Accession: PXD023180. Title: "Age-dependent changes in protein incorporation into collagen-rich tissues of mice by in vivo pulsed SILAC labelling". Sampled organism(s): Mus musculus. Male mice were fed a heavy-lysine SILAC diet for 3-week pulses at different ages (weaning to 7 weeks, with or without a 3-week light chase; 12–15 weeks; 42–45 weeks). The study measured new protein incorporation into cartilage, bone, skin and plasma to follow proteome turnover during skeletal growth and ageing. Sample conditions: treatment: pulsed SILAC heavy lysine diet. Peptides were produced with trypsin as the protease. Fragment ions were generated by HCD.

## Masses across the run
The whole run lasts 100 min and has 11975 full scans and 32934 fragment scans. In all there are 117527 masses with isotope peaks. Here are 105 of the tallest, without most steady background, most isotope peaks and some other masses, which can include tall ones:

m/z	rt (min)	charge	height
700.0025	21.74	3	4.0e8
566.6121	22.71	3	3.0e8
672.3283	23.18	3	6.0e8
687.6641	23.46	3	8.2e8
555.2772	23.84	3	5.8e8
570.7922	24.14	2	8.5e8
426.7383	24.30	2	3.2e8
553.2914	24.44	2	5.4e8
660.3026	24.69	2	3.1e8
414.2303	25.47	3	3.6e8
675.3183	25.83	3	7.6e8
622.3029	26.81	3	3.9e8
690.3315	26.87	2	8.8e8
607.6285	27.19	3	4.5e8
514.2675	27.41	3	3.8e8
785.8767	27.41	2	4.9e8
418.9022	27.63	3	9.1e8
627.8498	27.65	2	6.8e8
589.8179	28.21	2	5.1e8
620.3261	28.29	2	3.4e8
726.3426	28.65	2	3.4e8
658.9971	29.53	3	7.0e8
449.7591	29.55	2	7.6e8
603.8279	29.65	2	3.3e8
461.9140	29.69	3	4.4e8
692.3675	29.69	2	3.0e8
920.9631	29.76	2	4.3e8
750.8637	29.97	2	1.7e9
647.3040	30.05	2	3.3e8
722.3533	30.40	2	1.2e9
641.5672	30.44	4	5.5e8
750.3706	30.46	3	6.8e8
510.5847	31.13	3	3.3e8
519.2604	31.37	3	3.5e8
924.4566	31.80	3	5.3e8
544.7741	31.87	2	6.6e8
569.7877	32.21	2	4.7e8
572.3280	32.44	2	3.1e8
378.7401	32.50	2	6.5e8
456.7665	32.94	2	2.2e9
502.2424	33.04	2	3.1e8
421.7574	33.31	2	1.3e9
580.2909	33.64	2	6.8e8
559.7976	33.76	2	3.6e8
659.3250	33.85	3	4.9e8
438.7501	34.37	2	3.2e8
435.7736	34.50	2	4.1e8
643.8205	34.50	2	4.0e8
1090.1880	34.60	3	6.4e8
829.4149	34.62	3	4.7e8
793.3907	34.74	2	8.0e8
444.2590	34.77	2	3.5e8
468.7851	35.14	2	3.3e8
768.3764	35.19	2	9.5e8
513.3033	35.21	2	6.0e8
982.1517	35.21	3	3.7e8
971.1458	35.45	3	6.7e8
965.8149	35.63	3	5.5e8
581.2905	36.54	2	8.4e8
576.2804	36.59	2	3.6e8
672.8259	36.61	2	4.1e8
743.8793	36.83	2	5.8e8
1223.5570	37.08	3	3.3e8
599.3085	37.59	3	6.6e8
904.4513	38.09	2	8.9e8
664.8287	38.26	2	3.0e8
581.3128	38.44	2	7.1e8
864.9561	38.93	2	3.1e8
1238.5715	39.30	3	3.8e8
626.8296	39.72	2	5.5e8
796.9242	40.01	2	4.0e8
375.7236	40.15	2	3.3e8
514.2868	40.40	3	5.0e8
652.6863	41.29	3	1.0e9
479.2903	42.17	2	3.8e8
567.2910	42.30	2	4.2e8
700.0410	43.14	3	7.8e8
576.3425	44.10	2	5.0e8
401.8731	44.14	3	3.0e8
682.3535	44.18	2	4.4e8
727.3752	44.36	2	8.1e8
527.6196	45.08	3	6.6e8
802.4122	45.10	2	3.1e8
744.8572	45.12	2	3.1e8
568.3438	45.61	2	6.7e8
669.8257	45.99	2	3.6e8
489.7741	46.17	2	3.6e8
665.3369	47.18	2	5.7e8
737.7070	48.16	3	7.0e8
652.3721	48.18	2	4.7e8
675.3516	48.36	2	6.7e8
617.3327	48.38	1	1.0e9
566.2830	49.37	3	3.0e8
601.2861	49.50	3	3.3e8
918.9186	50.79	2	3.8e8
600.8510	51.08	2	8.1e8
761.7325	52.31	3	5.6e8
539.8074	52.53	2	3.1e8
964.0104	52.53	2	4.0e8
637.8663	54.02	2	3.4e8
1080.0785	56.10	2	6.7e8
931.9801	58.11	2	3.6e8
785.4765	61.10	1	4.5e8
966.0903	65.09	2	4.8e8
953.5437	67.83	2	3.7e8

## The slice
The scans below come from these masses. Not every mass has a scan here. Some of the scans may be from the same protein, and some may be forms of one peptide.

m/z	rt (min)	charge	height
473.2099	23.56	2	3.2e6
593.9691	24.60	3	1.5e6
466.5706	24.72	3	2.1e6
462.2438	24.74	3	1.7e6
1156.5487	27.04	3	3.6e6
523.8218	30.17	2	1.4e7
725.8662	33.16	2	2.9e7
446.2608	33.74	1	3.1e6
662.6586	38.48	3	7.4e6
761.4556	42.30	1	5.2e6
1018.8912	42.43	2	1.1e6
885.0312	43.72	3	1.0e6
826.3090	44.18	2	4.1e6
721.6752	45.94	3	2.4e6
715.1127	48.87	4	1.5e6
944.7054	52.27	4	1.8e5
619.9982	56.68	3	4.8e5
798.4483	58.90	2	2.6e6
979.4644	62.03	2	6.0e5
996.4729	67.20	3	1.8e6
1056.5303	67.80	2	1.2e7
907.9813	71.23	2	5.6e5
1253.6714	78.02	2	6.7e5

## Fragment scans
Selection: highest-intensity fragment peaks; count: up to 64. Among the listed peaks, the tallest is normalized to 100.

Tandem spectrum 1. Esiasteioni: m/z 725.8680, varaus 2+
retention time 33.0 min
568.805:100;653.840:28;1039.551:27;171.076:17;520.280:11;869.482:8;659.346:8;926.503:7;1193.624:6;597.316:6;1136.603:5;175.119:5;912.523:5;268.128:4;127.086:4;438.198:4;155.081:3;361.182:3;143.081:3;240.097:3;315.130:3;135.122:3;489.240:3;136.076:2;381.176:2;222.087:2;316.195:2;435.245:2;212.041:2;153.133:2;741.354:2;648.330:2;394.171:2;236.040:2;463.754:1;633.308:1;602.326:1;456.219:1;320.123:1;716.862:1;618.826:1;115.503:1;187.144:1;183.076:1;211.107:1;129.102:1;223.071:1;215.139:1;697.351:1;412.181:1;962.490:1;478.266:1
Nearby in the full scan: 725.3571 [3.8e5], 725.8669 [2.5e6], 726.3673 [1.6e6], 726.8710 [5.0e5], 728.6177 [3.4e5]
Candidates, best first:
1. GSP(ox)GPP(ox)GPIGLQGER [90%]
Fragment assignments: [(127.086, "internal-GP-CO"), (143.081, "internal-P(ox)G-CO"), (155.081, "internal-GP"), (171.076, "internal-P(ox)G"), (175.119, "y1"), (211.107, "internal-PP(ox)"), (240.097, "b3-H2O"), (268.128, "internal-P(ox)GP"), (315.130, "b4"), (361.182, "y3"), (381.176, "internal-P(ox)GPP(ox)"), (394.171, "b5-H2O"), (412.181, "b5"), (435.245, "y8²⁺"), (438.198, "internal-P(ox)GPP(ox)G"), (463.754, "y9²⁺"), (478.266, "internal-PP(ox)GPI"), (489.240, "y4"), (520.280, "y10²⁺"), (568.805, "y11²⁺"), (597.316, "y12²⁺"), (602.326, "y5"), (653.840, "y13²⁺"), (659.346, "y6"), (697.351, "y14²⁺"), (716.862, "precursor-H2O²⁺"), (869.482, "y8"), (926.503, "y9"), (962.490, "b11"), (1039.551, "y10"), (1136.603, "y11"), (1193.624, "y12")]

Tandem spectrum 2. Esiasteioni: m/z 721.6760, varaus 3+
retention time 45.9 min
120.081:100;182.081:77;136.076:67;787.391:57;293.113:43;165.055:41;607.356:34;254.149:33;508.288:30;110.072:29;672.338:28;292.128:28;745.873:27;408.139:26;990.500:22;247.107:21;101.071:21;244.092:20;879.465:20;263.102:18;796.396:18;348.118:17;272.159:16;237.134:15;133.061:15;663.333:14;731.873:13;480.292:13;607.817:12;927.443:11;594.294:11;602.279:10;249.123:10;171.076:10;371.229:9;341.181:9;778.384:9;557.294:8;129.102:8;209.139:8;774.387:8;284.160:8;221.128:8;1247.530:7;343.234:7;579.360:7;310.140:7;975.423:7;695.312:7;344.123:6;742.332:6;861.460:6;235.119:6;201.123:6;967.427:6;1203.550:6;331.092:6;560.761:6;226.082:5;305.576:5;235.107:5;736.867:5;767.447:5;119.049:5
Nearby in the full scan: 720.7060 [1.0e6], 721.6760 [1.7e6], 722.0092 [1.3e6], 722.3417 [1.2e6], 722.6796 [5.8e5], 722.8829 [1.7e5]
Candidates, best first:
1. ASLVHVGSQPHTEFTFDQY [99%]
Fragment assignments: [(101.071, "imm(Q)"), (110.072, "imm(H)"), (120.081, "imm(F)"), (136.076, "imm(Y)"), (182.081, "y1"), (201.123, "internal-SL"), (209.139, "internal-VH-CO"), (221.128, "internal-FT-CO"), (235.107, "internal-FD-CO"), (235.119, "internal-PH"), (237.134, "internal-VH"), (244.092, "internal-DQ"), (249.123, "internal-FT"), (254.149, "b3-H2O"), (263.102, "internal-FD"), (272.159, "b3"), (292.128, "y2-H2O"), (293.113, "y2-NH3"), (310.140, "y2"), (343.234, "a4"), (371.229, "b4"), (408.139, "y3-NH3"), (480.292, "a5"), (508.288, "b5"), (557.294, "b11²⁺"), (579.360, "a6"), (607.356, "b6"), (607.817, "b12²⁺"), (663.333, "b13-H2O²⁺"), (672.338, "b13²⁺"), (736.867, "b14-H2O²⁺"), (745.873, "b14²⁺"), (787.391, "b15-H2O²⁺"), (796.396, "b15²⁺"), (861.460, "b9-H2O"), (879.465, "b9"), (927.443, "b17²⁺")]

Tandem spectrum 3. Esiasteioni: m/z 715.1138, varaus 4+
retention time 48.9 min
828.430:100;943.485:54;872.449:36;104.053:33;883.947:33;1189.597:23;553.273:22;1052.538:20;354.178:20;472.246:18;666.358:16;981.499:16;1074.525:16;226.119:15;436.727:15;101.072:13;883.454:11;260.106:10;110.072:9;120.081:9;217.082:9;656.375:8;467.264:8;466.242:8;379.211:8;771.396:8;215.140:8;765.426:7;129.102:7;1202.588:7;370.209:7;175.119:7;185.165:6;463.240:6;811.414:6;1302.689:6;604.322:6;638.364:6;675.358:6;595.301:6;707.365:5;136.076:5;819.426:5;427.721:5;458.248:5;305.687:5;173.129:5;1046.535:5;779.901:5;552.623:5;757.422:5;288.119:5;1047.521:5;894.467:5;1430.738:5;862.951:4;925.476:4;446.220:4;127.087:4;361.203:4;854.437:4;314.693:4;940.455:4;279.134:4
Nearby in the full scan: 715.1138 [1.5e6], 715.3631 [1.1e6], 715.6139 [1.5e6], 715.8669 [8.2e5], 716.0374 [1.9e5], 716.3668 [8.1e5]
Candidates, best first:
1. ELRGSITDAMQPQQLHASEVLSSGFR [99%]
Fragment assignments: [(101.072, "imm(Q)"), (104.053, "imm(M)"), (110.072, "imm(H)"), (120.081, "imm(F)"), (175.119, "y1"), (215.140, "a2"), (217.082, "internal-TD"), (226.119, "internal-QP"), (260.106, "internal-MQ"), (288.119, "internal-TDA"), (354.178, "internal-QPQ"), (370.209, "b7-H2O²⁺"), (379.211, "y3"), (427.721, "b8-H2O²⁺"), (436.727, "b8²⁺"), (463.240, "b9-H2O²⁺"), (466.242, "y4"), (467.264, "internal-PQQL"), (472.246, "b9²⁺"), (552.623, "y15³⁺"), (553.273, "y5"), (595.301, "y11²⁺"), (604.322, "internal-PQQLH"), (638.364, "b6-H2O"), (656.375, "b6"), (666.358, "y6"), (675.358, "internal-PQQLHA"), (707.365, "y13-NH3²⁺"), (757.422, "b7"), (765.426, "y7"), (771.396, "y14-NH3²⁺"), (779.901, "y14²⁺"), (819.426, "y15-H2O²⁺"), (828.430, "y15²⁺"), (854.437, "b8-H2O"), (872.449, "b8"), (883.454, "y16-H2O²⁺"), (883.947, "y16-NH3²⁺"), (894.467, "y8"), (925.476, "b9-H2O"), (943.485, "b9"), (981.499, "y9"), (1046.535, "a10"), (1052.538, "y10"), (1074.525, "b10"), (1189.597, "y11"), (1202.588, "b11"), (1302.689, "y12"), (1430.738, "y13")]

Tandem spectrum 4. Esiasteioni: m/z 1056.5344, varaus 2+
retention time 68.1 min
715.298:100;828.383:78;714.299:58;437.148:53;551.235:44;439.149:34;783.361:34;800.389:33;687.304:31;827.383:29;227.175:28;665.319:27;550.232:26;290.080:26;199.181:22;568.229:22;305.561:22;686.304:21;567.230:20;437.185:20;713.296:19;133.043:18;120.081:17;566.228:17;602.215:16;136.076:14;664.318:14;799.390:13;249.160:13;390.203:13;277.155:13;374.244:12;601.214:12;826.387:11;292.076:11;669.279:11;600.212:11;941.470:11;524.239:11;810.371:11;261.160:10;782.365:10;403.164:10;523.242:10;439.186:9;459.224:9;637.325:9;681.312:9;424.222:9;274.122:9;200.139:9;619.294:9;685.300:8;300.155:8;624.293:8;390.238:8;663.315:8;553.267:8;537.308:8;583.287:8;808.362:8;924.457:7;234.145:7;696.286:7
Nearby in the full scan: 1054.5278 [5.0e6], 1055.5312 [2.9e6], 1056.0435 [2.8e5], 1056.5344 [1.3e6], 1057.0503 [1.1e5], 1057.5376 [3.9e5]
Candidates, best first:
1. ILLDAGFTN(deam)ELVQNYWSK [35%]
2. ILLDAGFTNELVQN(deam)YWSK [5%]
Fragment assignments under the best match: [(120.081, "imm(F)"), (136.076, "imm(Y)"), (199.181, "a2"), (227.175, "b2"), (234.145, "y2"), (583.287, "y4"), (808.362, "y6-NH3"), (924.457, "y7")]

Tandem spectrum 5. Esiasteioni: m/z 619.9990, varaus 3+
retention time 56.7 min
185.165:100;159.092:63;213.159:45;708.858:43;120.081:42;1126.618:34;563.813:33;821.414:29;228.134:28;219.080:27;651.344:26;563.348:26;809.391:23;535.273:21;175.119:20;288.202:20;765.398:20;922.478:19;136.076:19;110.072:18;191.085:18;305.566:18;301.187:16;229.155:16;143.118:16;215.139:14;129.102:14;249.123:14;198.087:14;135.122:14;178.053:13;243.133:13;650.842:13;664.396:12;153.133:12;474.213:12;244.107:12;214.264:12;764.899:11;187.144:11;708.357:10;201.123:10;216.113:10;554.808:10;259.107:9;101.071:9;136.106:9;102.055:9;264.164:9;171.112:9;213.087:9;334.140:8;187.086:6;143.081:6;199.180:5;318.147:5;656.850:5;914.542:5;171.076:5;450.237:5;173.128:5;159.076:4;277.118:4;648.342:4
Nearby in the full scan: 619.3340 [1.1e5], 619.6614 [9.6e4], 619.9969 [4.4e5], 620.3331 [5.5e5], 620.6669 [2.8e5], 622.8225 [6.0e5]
Candidates, best first:
1. VLEFGWPDLHTPALEK(+6) [90%]
Fragment assignments: [(102.055, "imm(E)"), (110.072, "imm(H)"), (120.081, "imm(F)"), (135.122, "y1-H2O"), (136.106, "y1-NH3"), (153.133, "y1"), (159.092, "imm(W)"), (185.165, "a2"), (213.159, "b2"), (264.164, "y2-H2O"), (334.140, "internal-EFG"), (554.808, "y10-H2O²⁺"), (563.348, "y5"), (563.813, "y10²⁺"), (648.342, "y11-NH3²⁺"), (656.850, "y11²⁺"), (664.396, "y6"), (914.542, "y8"), (1126.618, "y10")]

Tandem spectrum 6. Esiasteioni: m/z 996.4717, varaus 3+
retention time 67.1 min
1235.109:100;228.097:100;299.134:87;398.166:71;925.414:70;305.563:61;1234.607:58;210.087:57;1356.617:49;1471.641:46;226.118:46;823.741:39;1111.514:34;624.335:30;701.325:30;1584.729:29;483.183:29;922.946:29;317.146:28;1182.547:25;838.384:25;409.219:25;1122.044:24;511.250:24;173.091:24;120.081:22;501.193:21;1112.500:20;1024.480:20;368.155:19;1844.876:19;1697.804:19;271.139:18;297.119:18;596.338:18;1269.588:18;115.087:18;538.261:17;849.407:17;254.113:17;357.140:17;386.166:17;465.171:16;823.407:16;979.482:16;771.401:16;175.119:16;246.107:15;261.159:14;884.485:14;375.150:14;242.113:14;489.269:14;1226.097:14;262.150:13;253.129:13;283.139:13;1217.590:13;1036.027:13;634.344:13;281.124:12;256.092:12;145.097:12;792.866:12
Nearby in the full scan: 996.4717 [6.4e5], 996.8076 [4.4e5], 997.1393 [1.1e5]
Candidates, best first:
1. GSTASDPQGDLLFLLDSSASVSHYEFSR isolated at M+1 [85%]
Fragment assignments: [(120.081, "imm(F)"), (145.097, "internal-TA-CO"), (173.091, "internal-TA"), (175.119, "y1"), (226.118, "internal-PQ"), (228.097, "b3-H2O"), (246.107, "b3"), (261.159, "internal-LF"), (262.150, "y2"), (283.139, "internal-PQG"), (299.134, "b4-H2O"), (317.146, "b4"), (375.150, "internal-TASD"), (386.166, "b5-H2O"), (398.166, "internal-DPQG"), (409.219, "y3"), (489.269, "internal-DLLF"), (501.193, "b6-H2O"), (511.250, "internal-PQGDL"), (538.261, "y4"), (624.335, "internal-PQGDLL"), (701.325, "y5"), (792.866, "y14²⁺"), (838.384, "y6"), (849.407, "y15²⁺"), (922.946, "y16²⁺"), (925.414, "y7"), (979.482, "y17²⁺"), (1024.480, "y8"), (1036.027, "y18²⁺"), (1111.514, "y9"), (1122.044, "y20²⁺"), (1182.547, "y10"), (1226.097, "y22-NH3²⁺"), (1234.607, "y22²⁺"), (1235.109, "y22²⁺ iso1"), (1269.588, "y11"), (1356.617, "y12"), (1471.641, "y13"), (1584.729, "y14"), (1697.804, "y15"), (1844.876, "y16")]

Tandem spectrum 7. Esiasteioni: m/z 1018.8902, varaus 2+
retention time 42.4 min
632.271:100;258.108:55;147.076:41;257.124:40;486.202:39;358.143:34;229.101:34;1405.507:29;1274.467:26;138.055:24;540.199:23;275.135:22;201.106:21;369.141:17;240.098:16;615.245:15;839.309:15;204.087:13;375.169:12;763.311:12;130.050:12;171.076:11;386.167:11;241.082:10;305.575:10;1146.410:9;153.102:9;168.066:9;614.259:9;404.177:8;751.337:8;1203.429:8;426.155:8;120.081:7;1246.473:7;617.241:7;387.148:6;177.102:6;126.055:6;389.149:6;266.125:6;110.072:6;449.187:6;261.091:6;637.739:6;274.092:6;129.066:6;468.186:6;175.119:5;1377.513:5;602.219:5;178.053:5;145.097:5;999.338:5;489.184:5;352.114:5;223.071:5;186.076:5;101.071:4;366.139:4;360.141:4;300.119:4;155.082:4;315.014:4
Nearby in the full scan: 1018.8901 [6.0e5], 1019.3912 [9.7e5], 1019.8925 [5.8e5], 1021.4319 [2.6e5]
Candidates, best first:
1. AGHC(cam)NPSDC(cam)FGAMPMEQQ [99%]
Fragment assignments: [(101.071, "a2"), (110.072, "imm(H)"), (120.081, "imm(F)"), (129.066, "b2"), (130.050, "y1-NH3"), (147.076, "y1"), (201.106, "internal-MP-CO"), (229.101, "internal-MP"), (257.124, "y2-H2O"), (258.108, "y2-NH3"), (261.091, "internal-ME"), (266.125, "b3"), (275.135, "y2"), (300.119, "internal-PSD"), (358.143, "internal-PME"), (360.141, "internal-MPM"), (386.167, "y3-H2O"), (387.148, "y3-NH3"), (389.149, "internal-MEQ"), (404.177, "y3"), (426.155, "b4"), (486.202, "internal-PMEQ"), (489.184, "internal-MPME"), (540.199, "b5"), (602.219, "b11²⁺"), (614.259, "y5-H2O"), (615.245, "y5-NH3"), (632.271, "y5"), (637.739, "b12²⁺"), (763.311, "y6"), (839.309, "b8"), (999.338, "b9"), (1146.410, "b10"), (1203.429, "b11"), (1246.473, "a12"), (1274.467, "b12"), (1377.513, "a13"), (1405.507, "b13")]

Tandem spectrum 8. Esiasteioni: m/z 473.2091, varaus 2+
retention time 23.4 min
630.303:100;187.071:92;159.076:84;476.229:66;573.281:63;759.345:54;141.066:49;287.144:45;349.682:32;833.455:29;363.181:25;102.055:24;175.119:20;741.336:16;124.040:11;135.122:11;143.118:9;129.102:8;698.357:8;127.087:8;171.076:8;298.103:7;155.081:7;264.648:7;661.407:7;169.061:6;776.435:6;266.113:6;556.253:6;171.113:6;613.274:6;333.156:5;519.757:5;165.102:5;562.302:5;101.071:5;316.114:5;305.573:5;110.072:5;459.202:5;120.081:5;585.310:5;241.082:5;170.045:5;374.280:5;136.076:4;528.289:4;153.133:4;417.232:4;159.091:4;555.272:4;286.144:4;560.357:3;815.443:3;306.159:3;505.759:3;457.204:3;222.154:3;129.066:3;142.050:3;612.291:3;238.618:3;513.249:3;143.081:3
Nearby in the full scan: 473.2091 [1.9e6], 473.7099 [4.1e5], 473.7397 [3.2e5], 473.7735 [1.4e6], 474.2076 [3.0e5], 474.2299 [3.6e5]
Candidates, best first:
1. GEEGPP(ox)GMR [85%]
2. GEEGPPGM(ox)R [15%]
Fragment assignments under the best match: [(102.055, "imm(E)"), (127.087, "internal-GP-CO"), (143.081, "internal-P(ox)G-CO"), (155.081, "internal-GP"), (159.076, "a2"), (169.061, "b2-H2O"), (171.076, "internal-P(ox)G"), (175.119, "y1"), (187.071, "b2"), (238.618, "y4²⁺"), (287.144, "y5²⁺"), (298.103, "b3-H2O"), (306.159, "y2"), (316.114, "b3"), (363.181, "y3"), (459.202, "y4-NH3"), (476.229, "y4"), (556.253, "y5-NH3"), (573.281, "y5"), (613.274, "y6-NH3"), (630.303, "y6"), (741.336, "y7-H2O"), (759.345, "y7")]

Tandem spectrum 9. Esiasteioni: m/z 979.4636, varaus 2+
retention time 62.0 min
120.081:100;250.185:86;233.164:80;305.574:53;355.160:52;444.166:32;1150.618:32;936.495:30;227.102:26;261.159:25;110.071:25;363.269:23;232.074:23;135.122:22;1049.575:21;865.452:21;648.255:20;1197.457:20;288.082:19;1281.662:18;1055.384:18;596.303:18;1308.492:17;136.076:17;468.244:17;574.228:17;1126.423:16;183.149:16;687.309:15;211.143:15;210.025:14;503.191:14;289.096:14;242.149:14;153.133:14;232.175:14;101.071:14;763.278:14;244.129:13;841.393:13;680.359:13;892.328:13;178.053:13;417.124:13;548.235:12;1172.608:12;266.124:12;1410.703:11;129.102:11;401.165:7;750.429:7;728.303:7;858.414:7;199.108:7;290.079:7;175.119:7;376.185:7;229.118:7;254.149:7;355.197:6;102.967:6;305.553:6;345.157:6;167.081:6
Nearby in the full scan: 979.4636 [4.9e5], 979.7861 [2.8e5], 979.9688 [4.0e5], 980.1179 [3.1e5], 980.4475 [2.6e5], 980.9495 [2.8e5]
Candidates, best first:
1. FLDGDEMTLADC(cam)NLLPK(+6) [90%]
Fragment assignments: [(120.081, "imm(F)"), (135.122, "y1-H2O"), (153.133, "y1"), (232.175, "y2-H2O"), (233.164, "a2"), (250.185, "y2"), (261.159, "b2"), (288.082, "internal-DGD"), (363.269, "y3"), (376.185, "b3"), (401.165, "internal-LDGD"), (417.124, "internal-DGDE"), (503.191, "internal-DC(cam)NL"), (548.235, "b5"), (750.429, "y6"), (865.452, "y7"), (936.495, "y8"), (1049.575, "y9"), (1150.618, "y10"), (1281.662, "y11"), (1410.703, "y12")]

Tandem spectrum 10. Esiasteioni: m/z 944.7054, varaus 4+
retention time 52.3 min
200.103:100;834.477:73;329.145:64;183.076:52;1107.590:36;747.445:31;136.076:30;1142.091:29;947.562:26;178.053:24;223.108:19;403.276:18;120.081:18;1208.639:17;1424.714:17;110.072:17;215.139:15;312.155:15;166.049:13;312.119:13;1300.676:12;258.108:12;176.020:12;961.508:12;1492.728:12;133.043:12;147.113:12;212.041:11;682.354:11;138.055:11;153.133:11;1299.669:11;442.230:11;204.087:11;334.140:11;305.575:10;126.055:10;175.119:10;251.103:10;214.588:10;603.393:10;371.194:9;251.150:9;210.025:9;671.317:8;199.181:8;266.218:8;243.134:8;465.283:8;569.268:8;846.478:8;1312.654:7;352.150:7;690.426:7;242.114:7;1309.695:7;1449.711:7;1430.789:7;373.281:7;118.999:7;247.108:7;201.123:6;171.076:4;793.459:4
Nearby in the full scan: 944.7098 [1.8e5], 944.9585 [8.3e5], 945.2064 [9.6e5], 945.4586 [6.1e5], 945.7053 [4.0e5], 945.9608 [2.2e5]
Candidates, best first:
1. AQELSYTSATTTDQHGLAEFSIDTTC(cam)ISGSSLHIK(+6) [90%]
Fragment assignments: [(110.072, "imm(H)"), (120.081, "imm(F)"), (133.043, "imm(C(cam))"), (136.076, "imm(Y)"), (153.133, "y1"), (183.076, "b2-NH3"), (200.103, "b2"), (201.123, "internal-LS"), (215.139, "internal-EL-CO"), (223.108, "internal-SY-CO"), (243.134, "internal-EL"), (251.103, "internal-SY"), (251.150, "internal-LH"), (258.108, "internal-QE"), (266.218, "y2"), (312.119, "b3-NH3"), (329.145, "b3"), (334.140, "internal-SYT-H2O"), (352.150, "internal-SYT"), (371.194, "internal-QEL"), (403.276, "y3"), (442.230, "b4"), (465.283, "y9-H2O²⁺"), (603.393, "y5"), (690.426, "y6"), (747.445, "y7"), (834.477, "y8"), (947.562, "y9"), (1107.590, "y10"), (1208.639, "y11"), (1309.695, "y12"), (1424.714, "y13")]

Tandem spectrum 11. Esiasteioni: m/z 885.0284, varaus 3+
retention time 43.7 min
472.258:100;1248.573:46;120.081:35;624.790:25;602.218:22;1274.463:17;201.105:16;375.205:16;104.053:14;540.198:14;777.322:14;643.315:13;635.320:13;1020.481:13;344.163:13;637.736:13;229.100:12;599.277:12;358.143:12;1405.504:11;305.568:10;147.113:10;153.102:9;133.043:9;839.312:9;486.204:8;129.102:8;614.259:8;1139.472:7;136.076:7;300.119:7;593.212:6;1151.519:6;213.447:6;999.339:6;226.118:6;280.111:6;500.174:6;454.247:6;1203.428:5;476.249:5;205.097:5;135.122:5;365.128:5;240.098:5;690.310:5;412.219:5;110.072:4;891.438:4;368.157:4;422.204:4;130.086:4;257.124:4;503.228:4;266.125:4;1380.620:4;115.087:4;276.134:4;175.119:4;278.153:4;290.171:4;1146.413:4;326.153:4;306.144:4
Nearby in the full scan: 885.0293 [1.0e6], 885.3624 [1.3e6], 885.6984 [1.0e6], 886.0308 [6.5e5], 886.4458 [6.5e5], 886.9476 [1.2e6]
Against scan 7, this peptide measures about 616.30 Da heavier. Recurring here: that scan's b8, b9, b10, b11, b11²⁺, b12, b12²⁺ and b13. Shifted by that mass: scan 7's y2 to 891.438 (y7 here), y3 to 1020.481 (y8 here), y5 to 1248.573 (y10 here).
Candidates, best first:
1. AGHC(cam)NPSDC(cam)FGAMPMEQQYPPMK [99%]
Fragment assignments: [(104.053, "imm(M)"), (110.072, "imm(H)"), (120.081, "imm(F)"), (129.102, "y1-H2O"), (130.086, "y1-NH3"), (133.043, "imm(C(cam))"), (136.076, "imm(Y)"), (147.113, "y1"), (201.105, "internal-MP-CO"), (205.097, "internal-FG"), (229.100, "internal-MP"), (257.124, "internal-QQ"), (266.125, "b3"), (276.134, "internal-FGA"), (278.153, "y2"), (300.119, "internal-PSD"), (326.153, "internal-PPM"), (358.143, "internal-PME"), (365.128, "internal-C(cam)FG"), (375.205, "y3"), (454.247, "y4-H2O"), (472.258, "y4"), (486.204, "internal-PMEQ"), (500.174, "b9²⁺"), (540.198, "b5"), (593.212, "b11-H2O²⁺"), (602.218, "b11²⁺"), (614.259, "internal-PMEQQ"), (624.790, "y10²⁺"), (635.320, "y5"), (637.736, "b12²⁺"), (690.310, "y11²⁺"), (777.322, "internal-PMEQQY"), (839.312, "b8"), (891.438, "y7"), (999.339, "b9"), (1020.481, "y8"), (1146.413, "b10"), (1151.519, "y9"), (1203.428, "b11"), (1248.573, "y10"), (1274.463, "b12"), (1405.504, "b13")]

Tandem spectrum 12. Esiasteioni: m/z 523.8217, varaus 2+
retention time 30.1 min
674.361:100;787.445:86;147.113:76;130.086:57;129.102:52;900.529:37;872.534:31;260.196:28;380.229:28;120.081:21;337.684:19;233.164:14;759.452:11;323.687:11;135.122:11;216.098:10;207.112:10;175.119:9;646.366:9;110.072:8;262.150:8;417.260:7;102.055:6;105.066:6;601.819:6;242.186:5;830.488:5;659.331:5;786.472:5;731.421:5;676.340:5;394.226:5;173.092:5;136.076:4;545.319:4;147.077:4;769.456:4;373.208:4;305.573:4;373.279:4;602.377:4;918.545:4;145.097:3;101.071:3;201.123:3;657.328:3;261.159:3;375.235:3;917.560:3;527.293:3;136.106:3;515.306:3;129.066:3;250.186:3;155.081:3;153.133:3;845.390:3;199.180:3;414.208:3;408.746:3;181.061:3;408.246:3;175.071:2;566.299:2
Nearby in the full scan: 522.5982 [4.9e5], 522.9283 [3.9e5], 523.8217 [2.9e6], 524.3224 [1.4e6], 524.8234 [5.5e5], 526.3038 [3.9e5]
Candidates, best first:
1. FIRQEIIK [99%]
Fragment assignments: [(101.071, "imm(Q)"), (102.055, "imm(E)"), (120.081, "imm(F)"), (129.102, "y1-H2O"), (130.086, "y1-NH3"), (147.113, "y1"), (233.164, "a2"), (242.186, "y2-H2O"), (260.196, "y2"), (261.159, "b2"), (337.684, "b5²⁺"), (373.279, "y3"), (394.226, "b6²⁺"), (414.208, "internal-RQE"), (417.260, "b3"), (515.306, "precursor-NH3²⁺"), (527.293, "internal-IRQE"), (545.319, "b4"), (646.366, "a5"), (657.328, "b5-NH3"), (674.361, "b5"), (759.452, "a6"), (769.456, "y6-NH3"), (787.445, "b6"), (872.534, "a7"), (900.529, "b7")]

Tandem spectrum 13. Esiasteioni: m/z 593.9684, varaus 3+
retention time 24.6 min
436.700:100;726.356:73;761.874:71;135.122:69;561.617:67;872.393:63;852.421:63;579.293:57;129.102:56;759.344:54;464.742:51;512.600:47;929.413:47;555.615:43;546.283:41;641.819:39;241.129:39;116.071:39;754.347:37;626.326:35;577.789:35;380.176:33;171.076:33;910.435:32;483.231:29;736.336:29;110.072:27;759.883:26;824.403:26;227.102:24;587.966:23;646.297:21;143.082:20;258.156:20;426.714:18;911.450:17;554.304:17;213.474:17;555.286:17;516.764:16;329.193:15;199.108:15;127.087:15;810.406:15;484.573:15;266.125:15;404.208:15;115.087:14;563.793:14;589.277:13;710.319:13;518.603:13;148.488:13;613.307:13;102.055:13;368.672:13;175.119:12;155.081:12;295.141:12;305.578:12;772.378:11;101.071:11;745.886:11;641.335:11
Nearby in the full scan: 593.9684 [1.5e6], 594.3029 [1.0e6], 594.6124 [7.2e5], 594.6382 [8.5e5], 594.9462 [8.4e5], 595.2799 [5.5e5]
Candidates, best first:
1. TRAPQSMRPEAGPREP [99%]
Fragment assignments: [(101.071, "imm(Q)"), (102.055, "imm(E)"), (116.071, "y1"), (227.102, "y2-H2O"), (241.129, "b2-NH3"), (258.156, "b2"), (329.193, "b3"), (426.714, "y8²⁺"), (464.742, "b8²⁺"), (484.573, "y13³⁺"), (554.304, "b5"), (555.286, "y5"), (577.789, "b10²⁺"), (587.966, "precursor-H2O³⁺"), (613.307, "b11²⁺"), (626.326, "y6"), (641.335, "b6"), (641.819, "b12²⁺"), (726.356, "y13²⁺"), (759.883, "b14-NH3²⁺"), (761.874, "y14²⁺"), (772.378, "b7"), (824.403, "b15-NH3²⁺"), (852.421, "y8"), (911.450, "b8-NH3")]

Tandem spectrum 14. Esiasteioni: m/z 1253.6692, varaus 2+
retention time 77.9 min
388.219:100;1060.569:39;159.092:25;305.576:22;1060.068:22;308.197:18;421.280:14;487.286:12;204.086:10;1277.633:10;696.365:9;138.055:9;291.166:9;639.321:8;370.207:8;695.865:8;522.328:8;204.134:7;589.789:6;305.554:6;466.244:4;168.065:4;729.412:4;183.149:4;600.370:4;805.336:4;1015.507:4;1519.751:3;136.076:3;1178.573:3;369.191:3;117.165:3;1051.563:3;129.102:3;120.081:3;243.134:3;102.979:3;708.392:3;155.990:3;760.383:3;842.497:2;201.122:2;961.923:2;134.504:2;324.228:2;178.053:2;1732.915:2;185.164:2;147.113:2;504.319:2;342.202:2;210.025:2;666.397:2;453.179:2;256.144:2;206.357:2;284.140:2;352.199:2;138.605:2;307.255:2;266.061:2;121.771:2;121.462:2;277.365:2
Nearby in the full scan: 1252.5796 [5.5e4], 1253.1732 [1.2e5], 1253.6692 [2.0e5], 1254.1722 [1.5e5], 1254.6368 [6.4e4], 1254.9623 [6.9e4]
Candidates, best first:
1. LSWPPLLTADSGYYVLELVPSGK isolated at M+1 [90%]
Fragment assignments: [(129.102, "y1-H2O"), (136.076, "imm(Y)"), (147.113, "y1"), (159.092, "imm(W)"), (201.122, "b2"), (204.134, "y2"), (243.134, "internal-LE"), (256.144, "internal-WP-CO"), (284.140, "internal-WP"), (291.166, "y3"), (308.197, "internal-PPL"), (324.228, "internal-PLL"), (342.202, "internal-VLE"), (369.191, "b3-H2O"), (370.207, "y4-H2O"), (388.219, "y4"), (421.280, "internal-PPLL"), (466.244, "b4-H2O"), (487.286, "y5"), (522.328, "internal-PPLLT"), (600.370, "y6"), (729.412, "y7"), (842.497, "y8"), (1051.563, "y20-NH3²⁺"), (1060.068, "y20²⁺"), (1060.569, "y20²⁺ iso1")]

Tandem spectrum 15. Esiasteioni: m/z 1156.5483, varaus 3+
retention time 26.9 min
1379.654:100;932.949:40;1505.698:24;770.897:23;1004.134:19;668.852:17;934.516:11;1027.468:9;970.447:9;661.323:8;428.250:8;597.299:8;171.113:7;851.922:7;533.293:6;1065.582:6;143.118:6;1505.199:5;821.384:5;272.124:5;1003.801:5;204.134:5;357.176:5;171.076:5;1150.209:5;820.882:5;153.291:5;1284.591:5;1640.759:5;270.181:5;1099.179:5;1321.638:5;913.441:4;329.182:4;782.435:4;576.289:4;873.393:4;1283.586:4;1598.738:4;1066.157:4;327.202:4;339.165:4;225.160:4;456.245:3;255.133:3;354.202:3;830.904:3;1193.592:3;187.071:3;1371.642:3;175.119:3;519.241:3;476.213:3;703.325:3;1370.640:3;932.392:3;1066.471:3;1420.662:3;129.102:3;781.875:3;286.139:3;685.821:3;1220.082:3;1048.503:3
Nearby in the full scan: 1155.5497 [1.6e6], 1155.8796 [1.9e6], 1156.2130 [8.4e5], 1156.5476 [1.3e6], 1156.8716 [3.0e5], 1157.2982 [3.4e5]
Candidates, best first:
1. VQAAHQWREDFASNEVVYYNAKDDLDPER isolated at M+2 [25%]
Fragment assignments: [(175.119, "y1"), (820.882, "b14²⁺"), (821.384, "b14²⁺ iso1"), (913.441, "y15²⁺"), (970.447, "y16²⁺"), (1150.209, "precursor-NH3³⁺"), (1640.759, "b14")]

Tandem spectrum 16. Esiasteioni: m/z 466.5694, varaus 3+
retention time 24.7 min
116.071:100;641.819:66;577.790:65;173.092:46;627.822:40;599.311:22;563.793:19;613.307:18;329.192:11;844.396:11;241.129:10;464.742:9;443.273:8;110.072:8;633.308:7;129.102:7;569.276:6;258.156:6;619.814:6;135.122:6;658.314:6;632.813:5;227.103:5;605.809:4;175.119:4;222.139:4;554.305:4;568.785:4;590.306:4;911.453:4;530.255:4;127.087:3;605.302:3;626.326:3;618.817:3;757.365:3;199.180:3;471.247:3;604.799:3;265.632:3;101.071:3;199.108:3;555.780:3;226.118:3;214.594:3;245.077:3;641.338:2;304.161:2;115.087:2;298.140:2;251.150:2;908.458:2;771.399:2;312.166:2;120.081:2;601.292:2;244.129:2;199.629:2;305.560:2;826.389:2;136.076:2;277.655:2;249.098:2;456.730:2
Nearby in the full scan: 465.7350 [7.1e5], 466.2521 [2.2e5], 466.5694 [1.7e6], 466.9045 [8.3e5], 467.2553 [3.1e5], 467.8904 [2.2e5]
Against scan 13, the neutral mass is about 382.20 Da lighter. Recurring here: scan 13's b3, b5, b6, b8²⁺, b10²⁺, b11²⁺, b12²⁺ and y1. Shifted by that mass: scan 13's y5 to 173.092 (y2 here), y6 to 244.129 (y3 here).
Candidates, best first:
1. TRAPQSMRPEAGP [99%]
Fragment assignments: [(101.071, "imm(Q)"), (116.071, "y1"), (173.092, "y2"), (199.108, "internal-PE-CO"), (226.118, "y3-H2O"), (227.103, "internal-PE"), (241.129, "b2-NH3"), (244.129, "y3"), (258.156, "b2"), (277.655, "b5²⁺"), (298.140, "internal-PEA"), (312.166, "b3-NH3"), (329.192, "b3"), (464.742, "b8²⁺"), (554.305, "b5"), (568.785, "b10-H2O²⁺"), (569.276, "b10-NH3²⁺"), (577.790, "b10²⁺"), (604.799, "b11-NH3²⁺"), (605.302, "b11-NH3²⁺ iso1"), (613.307, "b11²⁺"), (626.326, "y6"), (632.813, "b12-H2O²⁺"), (633.308, "b12-NH3²⁺"), (641.338, "b6"), (641.819, "b12²⁺"), (757.365, "y7"), (826.389, "y8-H2O"), (844.396, "y8"), (911.453, "b8-NH3")]

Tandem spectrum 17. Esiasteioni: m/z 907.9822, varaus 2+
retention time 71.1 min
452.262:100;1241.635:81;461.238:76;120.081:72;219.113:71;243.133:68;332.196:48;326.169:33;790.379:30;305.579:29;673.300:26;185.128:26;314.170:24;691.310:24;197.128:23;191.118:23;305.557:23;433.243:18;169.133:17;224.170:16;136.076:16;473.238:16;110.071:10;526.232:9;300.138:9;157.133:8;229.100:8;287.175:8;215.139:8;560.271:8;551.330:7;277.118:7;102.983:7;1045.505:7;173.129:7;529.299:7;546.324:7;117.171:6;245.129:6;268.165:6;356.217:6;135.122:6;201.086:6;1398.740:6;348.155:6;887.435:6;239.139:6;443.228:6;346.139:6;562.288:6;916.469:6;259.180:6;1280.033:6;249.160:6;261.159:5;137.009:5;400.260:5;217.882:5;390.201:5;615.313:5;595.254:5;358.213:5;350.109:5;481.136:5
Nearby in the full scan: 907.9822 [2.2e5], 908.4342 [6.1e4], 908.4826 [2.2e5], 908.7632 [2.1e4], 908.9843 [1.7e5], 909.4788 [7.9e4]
Candidates, best first:
1. FALEIPVEFSMVPMAK(+6) [99%]
Fragment assignments: [(120.081, "imm(F)"), (135.122, "y1-H2O"), (157.133, "internal-AL-CO"), (169.133, "internal-PV-CO"), (185.128, "internal-AL"), (191.118, "a2"), (197.128, "internal-PV"), (215.139, "internal-LE-CO"), (219.113, "b2"), (224.170, "y2"), (229.100, "internal-PM"), (243.133, "internal-LE"), (277.118, "internal-EF"), (300.138, "internal-PMA"), (314.170, "internal-ALE"), (326.169, "internal-PVE"), (332.196, "b3"), (356.217, "internal-LEI"), (433.243, "a4"), (443.228, "b4-H2O"), (452.262, "y4"), (461.238, "b4"), (473.238, "internal-PVEF"), (551.330, "y5"), (560.271, "internal-PVEFS"), (691.310, "internal-PVEFSM"), (916.469, "y8"), (1045.505, "y9"), (1241.635, "y11")]

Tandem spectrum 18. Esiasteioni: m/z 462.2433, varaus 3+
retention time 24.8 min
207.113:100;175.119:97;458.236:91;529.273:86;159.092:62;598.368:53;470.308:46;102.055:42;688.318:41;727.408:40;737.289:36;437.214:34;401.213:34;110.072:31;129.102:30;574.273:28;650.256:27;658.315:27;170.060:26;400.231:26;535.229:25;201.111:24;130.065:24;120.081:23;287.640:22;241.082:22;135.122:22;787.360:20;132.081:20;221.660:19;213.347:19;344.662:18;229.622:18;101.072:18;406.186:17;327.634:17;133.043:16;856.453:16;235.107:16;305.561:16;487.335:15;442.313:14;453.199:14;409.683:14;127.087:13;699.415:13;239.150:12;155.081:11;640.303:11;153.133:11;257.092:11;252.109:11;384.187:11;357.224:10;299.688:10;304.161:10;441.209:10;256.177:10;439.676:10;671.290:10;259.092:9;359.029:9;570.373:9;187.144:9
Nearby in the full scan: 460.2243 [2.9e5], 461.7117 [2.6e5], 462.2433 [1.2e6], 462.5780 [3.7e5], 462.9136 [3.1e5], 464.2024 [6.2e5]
Candidates, best first:
1. VRTLQEEAGPER [99%]
Fragment assignments: [(101.072, "imm(Q)"), (102.055, "imm(E)"), (120.081, "b2-NH3²⁺"), (127.087, "internal-GP-CO"), (155.081, "internal-GP"), (175.119, "y1"), (201.111, "y3²⁺"), (229.622, "y4²⁺"), (239.150, "b2-NH3"), (241.082, "internal-EE-H2O"), (256.177, "b2"), (259.092, "internal-EE"), (299.688, "b5²⁺"), (304.161, "y2"), (357.224, "b3"), (384.187, "y3-NH3"), (401.213, "y3"), (441.209, "y4-NH3"), (442.313, "a4"), (458.236, "y4"), (470.308, "b4"), (529.273, "y5"), (570.373, "a5"), (598.368, "b5"), (640.303, "y6-H2O"), (658.315, "y6"), (699.415, "a6"), (727.408, "b6"), (787.360, "y7"), (856.453, "b7")]
Probably co-isolated: WSDEAC(cam)R, charge 2, m/z 462.19; its peaks: y3 406.186, y4 535.229, y5 650.256, y6 737.289

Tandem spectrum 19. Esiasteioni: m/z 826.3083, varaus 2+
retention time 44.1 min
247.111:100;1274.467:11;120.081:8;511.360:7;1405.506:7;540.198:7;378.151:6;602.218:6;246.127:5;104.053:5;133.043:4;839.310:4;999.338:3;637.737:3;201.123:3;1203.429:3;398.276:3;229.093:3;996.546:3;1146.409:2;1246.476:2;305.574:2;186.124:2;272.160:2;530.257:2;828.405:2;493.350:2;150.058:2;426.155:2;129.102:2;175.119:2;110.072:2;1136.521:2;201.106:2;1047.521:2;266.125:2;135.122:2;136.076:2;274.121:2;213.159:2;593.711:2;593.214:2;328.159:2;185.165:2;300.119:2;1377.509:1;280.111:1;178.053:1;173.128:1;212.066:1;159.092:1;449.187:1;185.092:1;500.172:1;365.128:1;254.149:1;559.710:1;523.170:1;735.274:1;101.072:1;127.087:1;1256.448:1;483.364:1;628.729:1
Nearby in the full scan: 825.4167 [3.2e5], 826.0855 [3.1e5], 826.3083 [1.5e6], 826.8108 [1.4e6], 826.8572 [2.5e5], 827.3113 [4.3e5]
Against scan 7, the neutral mass is about 385.16 Da lighter. Shared peaks include that scan's b8, b9, b10, b11, b11²⁺, b12, b12²⁺ and b13. Moved by the same mass: scan 7's y5 to 247.111 (y2 here), y6 to 378.151 (y3 here).
Candidates, best first:
1. AGHC(cam)NPSDC(cam)FGAMPM [99%]
Fragment assignments: [(101.072, "a2"), (104.053, "imm(M)"), (110.072, "imm(H)"), (120.081, "imm(F)"), (133.043, "imm(C(cam))"), (150.058, "y1"), (185.092, "internal-PS"), (247.111, "y2"), (266.125, "b3"), (300.119, "internal-PSD"), (365.128, "internal-C(cam)FG"), (378.151, "y3"), (426.155, "b4"), (449.187, "y4"), (500.172, "b9²⁺"), (523.170, "b5-NH3"), (540.198, "b5"), (593.214, "b11-H2O²⁺"), (593.711, "b11-NH3²⁺"), (602.218, "b11²⁺"), (628.729, "b12-H2O²⁺"), (637.737, "b12²⁺"), (839.310, "b8"), (999.338, "b9"), (1146.409, "b10"), (1203.429, "b11"), (1246.476, "a12"), (1256.448, "b12-H2O"), (1274.467, "b12"), (1377.509, "a13"), (1405.506, "b13")]

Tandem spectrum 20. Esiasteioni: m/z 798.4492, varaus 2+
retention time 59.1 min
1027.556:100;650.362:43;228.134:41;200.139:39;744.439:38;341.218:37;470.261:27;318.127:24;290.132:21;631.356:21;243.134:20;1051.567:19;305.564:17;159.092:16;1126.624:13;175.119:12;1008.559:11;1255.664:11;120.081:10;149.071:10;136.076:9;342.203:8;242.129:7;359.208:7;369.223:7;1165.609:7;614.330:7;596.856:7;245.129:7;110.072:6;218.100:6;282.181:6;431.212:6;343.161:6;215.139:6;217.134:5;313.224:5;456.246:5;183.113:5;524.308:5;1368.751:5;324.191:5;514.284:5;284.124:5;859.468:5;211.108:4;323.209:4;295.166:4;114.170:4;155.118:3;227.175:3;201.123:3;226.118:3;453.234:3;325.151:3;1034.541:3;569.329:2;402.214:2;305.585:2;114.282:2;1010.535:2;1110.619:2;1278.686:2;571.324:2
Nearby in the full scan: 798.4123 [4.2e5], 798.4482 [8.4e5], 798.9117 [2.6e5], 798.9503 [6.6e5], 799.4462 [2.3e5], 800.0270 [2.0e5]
Candidates, best first:
1. NLLEVPADLPPYVR [90%]
Fragment assignments: [(136.076, "imm(Y)"), (175.119, "y1"), (200.139, "a2"), (211.108, "b2-NH3"), (215.139, "internal-LE-CO"), (227.175, "internal-LL"), (228.134, "b2"), (243.134, "internal-LE"), (284.124, "internal-PAD"), (313.224, "a3"), (323.209, "b3-H2O"), (324.191, "b3-NH3"), (341.218, "b3"), (342.203, "internal-LEV"), (453.234, "b4-NH3"), (470.261, "b4"), (514.284, "y9²⁺"), (569.329, "b5"), (614.330, "y5-NH3"), (631.356, "y5"), (744.439, "y6"), (859.468, "y7"), (1010.535, "y9-NH3"), (1027.556, "y9"), (1126.624, "y10"), (1255.664, "y11"), (1368.751, "y12")]

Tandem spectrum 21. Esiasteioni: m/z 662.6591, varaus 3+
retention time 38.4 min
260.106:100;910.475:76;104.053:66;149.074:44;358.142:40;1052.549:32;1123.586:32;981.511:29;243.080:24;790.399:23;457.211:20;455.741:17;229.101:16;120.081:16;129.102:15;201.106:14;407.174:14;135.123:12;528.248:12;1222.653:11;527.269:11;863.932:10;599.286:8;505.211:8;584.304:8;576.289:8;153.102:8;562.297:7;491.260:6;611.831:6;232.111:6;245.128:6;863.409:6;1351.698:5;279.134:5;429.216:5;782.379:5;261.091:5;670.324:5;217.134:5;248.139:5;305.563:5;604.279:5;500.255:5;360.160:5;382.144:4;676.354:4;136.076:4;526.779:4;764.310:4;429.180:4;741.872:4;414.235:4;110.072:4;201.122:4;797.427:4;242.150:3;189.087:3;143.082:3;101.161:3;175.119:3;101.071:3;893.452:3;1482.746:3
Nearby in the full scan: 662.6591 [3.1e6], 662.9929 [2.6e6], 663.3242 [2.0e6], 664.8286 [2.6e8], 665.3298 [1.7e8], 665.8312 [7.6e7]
Candidates, best first:
1. MQFPMEVAAAP(ox)GRP(ox)GPP(ox)GK [70%]
Fragment assignments: [(101.071, "imm(Q)"), (104.053, "imm(M)"), (120.081, "imm(F)"), (129.102, "y1-H2O"), (143.082, "internal-AA"), (201.106, "internal-PM-CO"), (217.134, "internal-FP-CO"), (229.101, "internal-PM"), (232.111, "a2"), (242.150, "internal-VAA"), (243.080, "b2-NH3"), (245.128, "internal-FP"), (260.106, "b2"), (261.091, "internal-ME"), (358.142, "internal-PME"), (360.160, "internal-MEV"), (407.174, "b3"), (414.235, "y4"), (455.741, "y9²⁺"), (457.211, "internal-PMEV"), (491.260, "y10²⁺"), (505.211, "internal-FPME"), (526.779, "y11²⁺"), (527.269, "y16³⁺"), (528.248, "internal-PMEVA"), (562.297, "y12²⁺"), (576.289, "y17³⁺"), (584.304, "y6"), (599.286, "internal-PMEVAA"), (611.831, "y13²⁺"), (676.354, "y14²⁺"), (741.872, "y15²⁺"), (764.310, "b6"), (790.399, "y16²⁺"), (797.427, "y8"), (863.932, "y17²⁺"), (893.452, "y9-NH3"), (910.475, "y9"), (981.511, "y10"), (1052.549, "y11"), (1123.586, "y12"), (1222.653, "y13"), (1351.698, "y14"), (1482.746, "y15")]

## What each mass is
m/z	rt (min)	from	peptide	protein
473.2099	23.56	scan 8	GEEGPP(ox)GMR (site uncertain)	Col16a1
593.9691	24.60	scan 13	TRAPQSMRPEAGPREP	Vwa1
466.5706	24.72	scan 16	TRAPQSMRPEAGP	Vwa1
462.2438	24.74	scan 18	VRTLQEEAGPER	Vwa1
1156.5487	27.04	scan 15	VQAAHQWREDFASNEVVYYNAKDDLDPER isolated at M+2 (only a guess)	Cacna2d1, if the peptide is right
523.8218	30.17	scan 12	FIRQEIIK	Col16a1
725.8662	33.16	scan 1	GSP(ox)GPP(ox)GPIGLQGER	Col16a1
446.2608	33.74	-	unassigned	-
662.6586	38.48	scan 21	MQFPMEVAAAP(ox)GRP(ox)GPP(ox)GK (uncertain)	Col16a1, if the peptide is right
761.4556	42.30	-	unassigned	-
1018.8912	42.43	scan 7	AGHC(cam)NPSDC(cam)FGAMPMEQQ	Col16a1
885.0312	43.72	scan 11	AGHC(cam)NPSDC(cam)FGAMPMEQQYPPMK	Col16a1
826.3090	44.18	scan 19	AGHC(cam)NPSDC(cam)FGAMPM	Col16a1
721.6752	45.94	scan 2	ASLVHVGSQPHTEFTFDQY	Vwa1
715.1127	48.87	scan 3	ELRGSITDAMQPQQLHASEVLSSGFR	Vwa1
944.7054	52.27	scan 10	AQELSYTSATTTDQHGLAEFSIDTTC(cam)ISGSSLHIK(+6)	Mug1
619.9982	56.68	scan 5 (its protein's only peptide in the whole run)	VLEFGWPDLHTPALEK(+6)	Tns1 (rests on one peptide)
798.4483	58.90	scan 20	NLLEVPADLPPYVR	Tpbg
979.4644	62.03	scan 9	FLDGDEMTLADC(cam)NLLPK(+6)	Clic4
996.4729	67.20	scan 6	GSTASDPQGDLLFLLDSSASVSHYEFSR isolated at M+1	Vwa1
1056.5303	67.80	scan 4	ILLDAGFTN(deam)ELVQNYWSK (only a guess)	Cacna2d1, if the peptide is right
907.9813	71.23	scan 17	FALEIPVEFSMVPMAK(+6)	Mug1
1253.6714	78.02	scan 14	LSWPPLLTADSGYYVLELVPSGK isolated at M+1	Vwa1

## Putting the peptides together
- Scans 1, 7, 8, 11, 12 and 19: 6 peptides of Collagen alpha-1(XVI) chain (Col16a1, Q8BLX7). These scans cover residues 1027-1050, 1418-1425 and 1551-1573 of its 1580 residues. Scan 21 may belong here too.
- Scans 2, 3, 6, 13, 14, 16 and 18: 7 peptides of von Willebrand factor A domain-containing protein 1 (Vwa1, Q8R2Z5). These scans cover residues 25-52, 73-91, 204-252, 299-310 and 400-415 of its 415 residues.
- Scans 10 and 17: 2 peptides of Murinoglobulin-1 (Mug1, P28665). These scans cover residues 378-412 and 516-531 of its 1476 residues.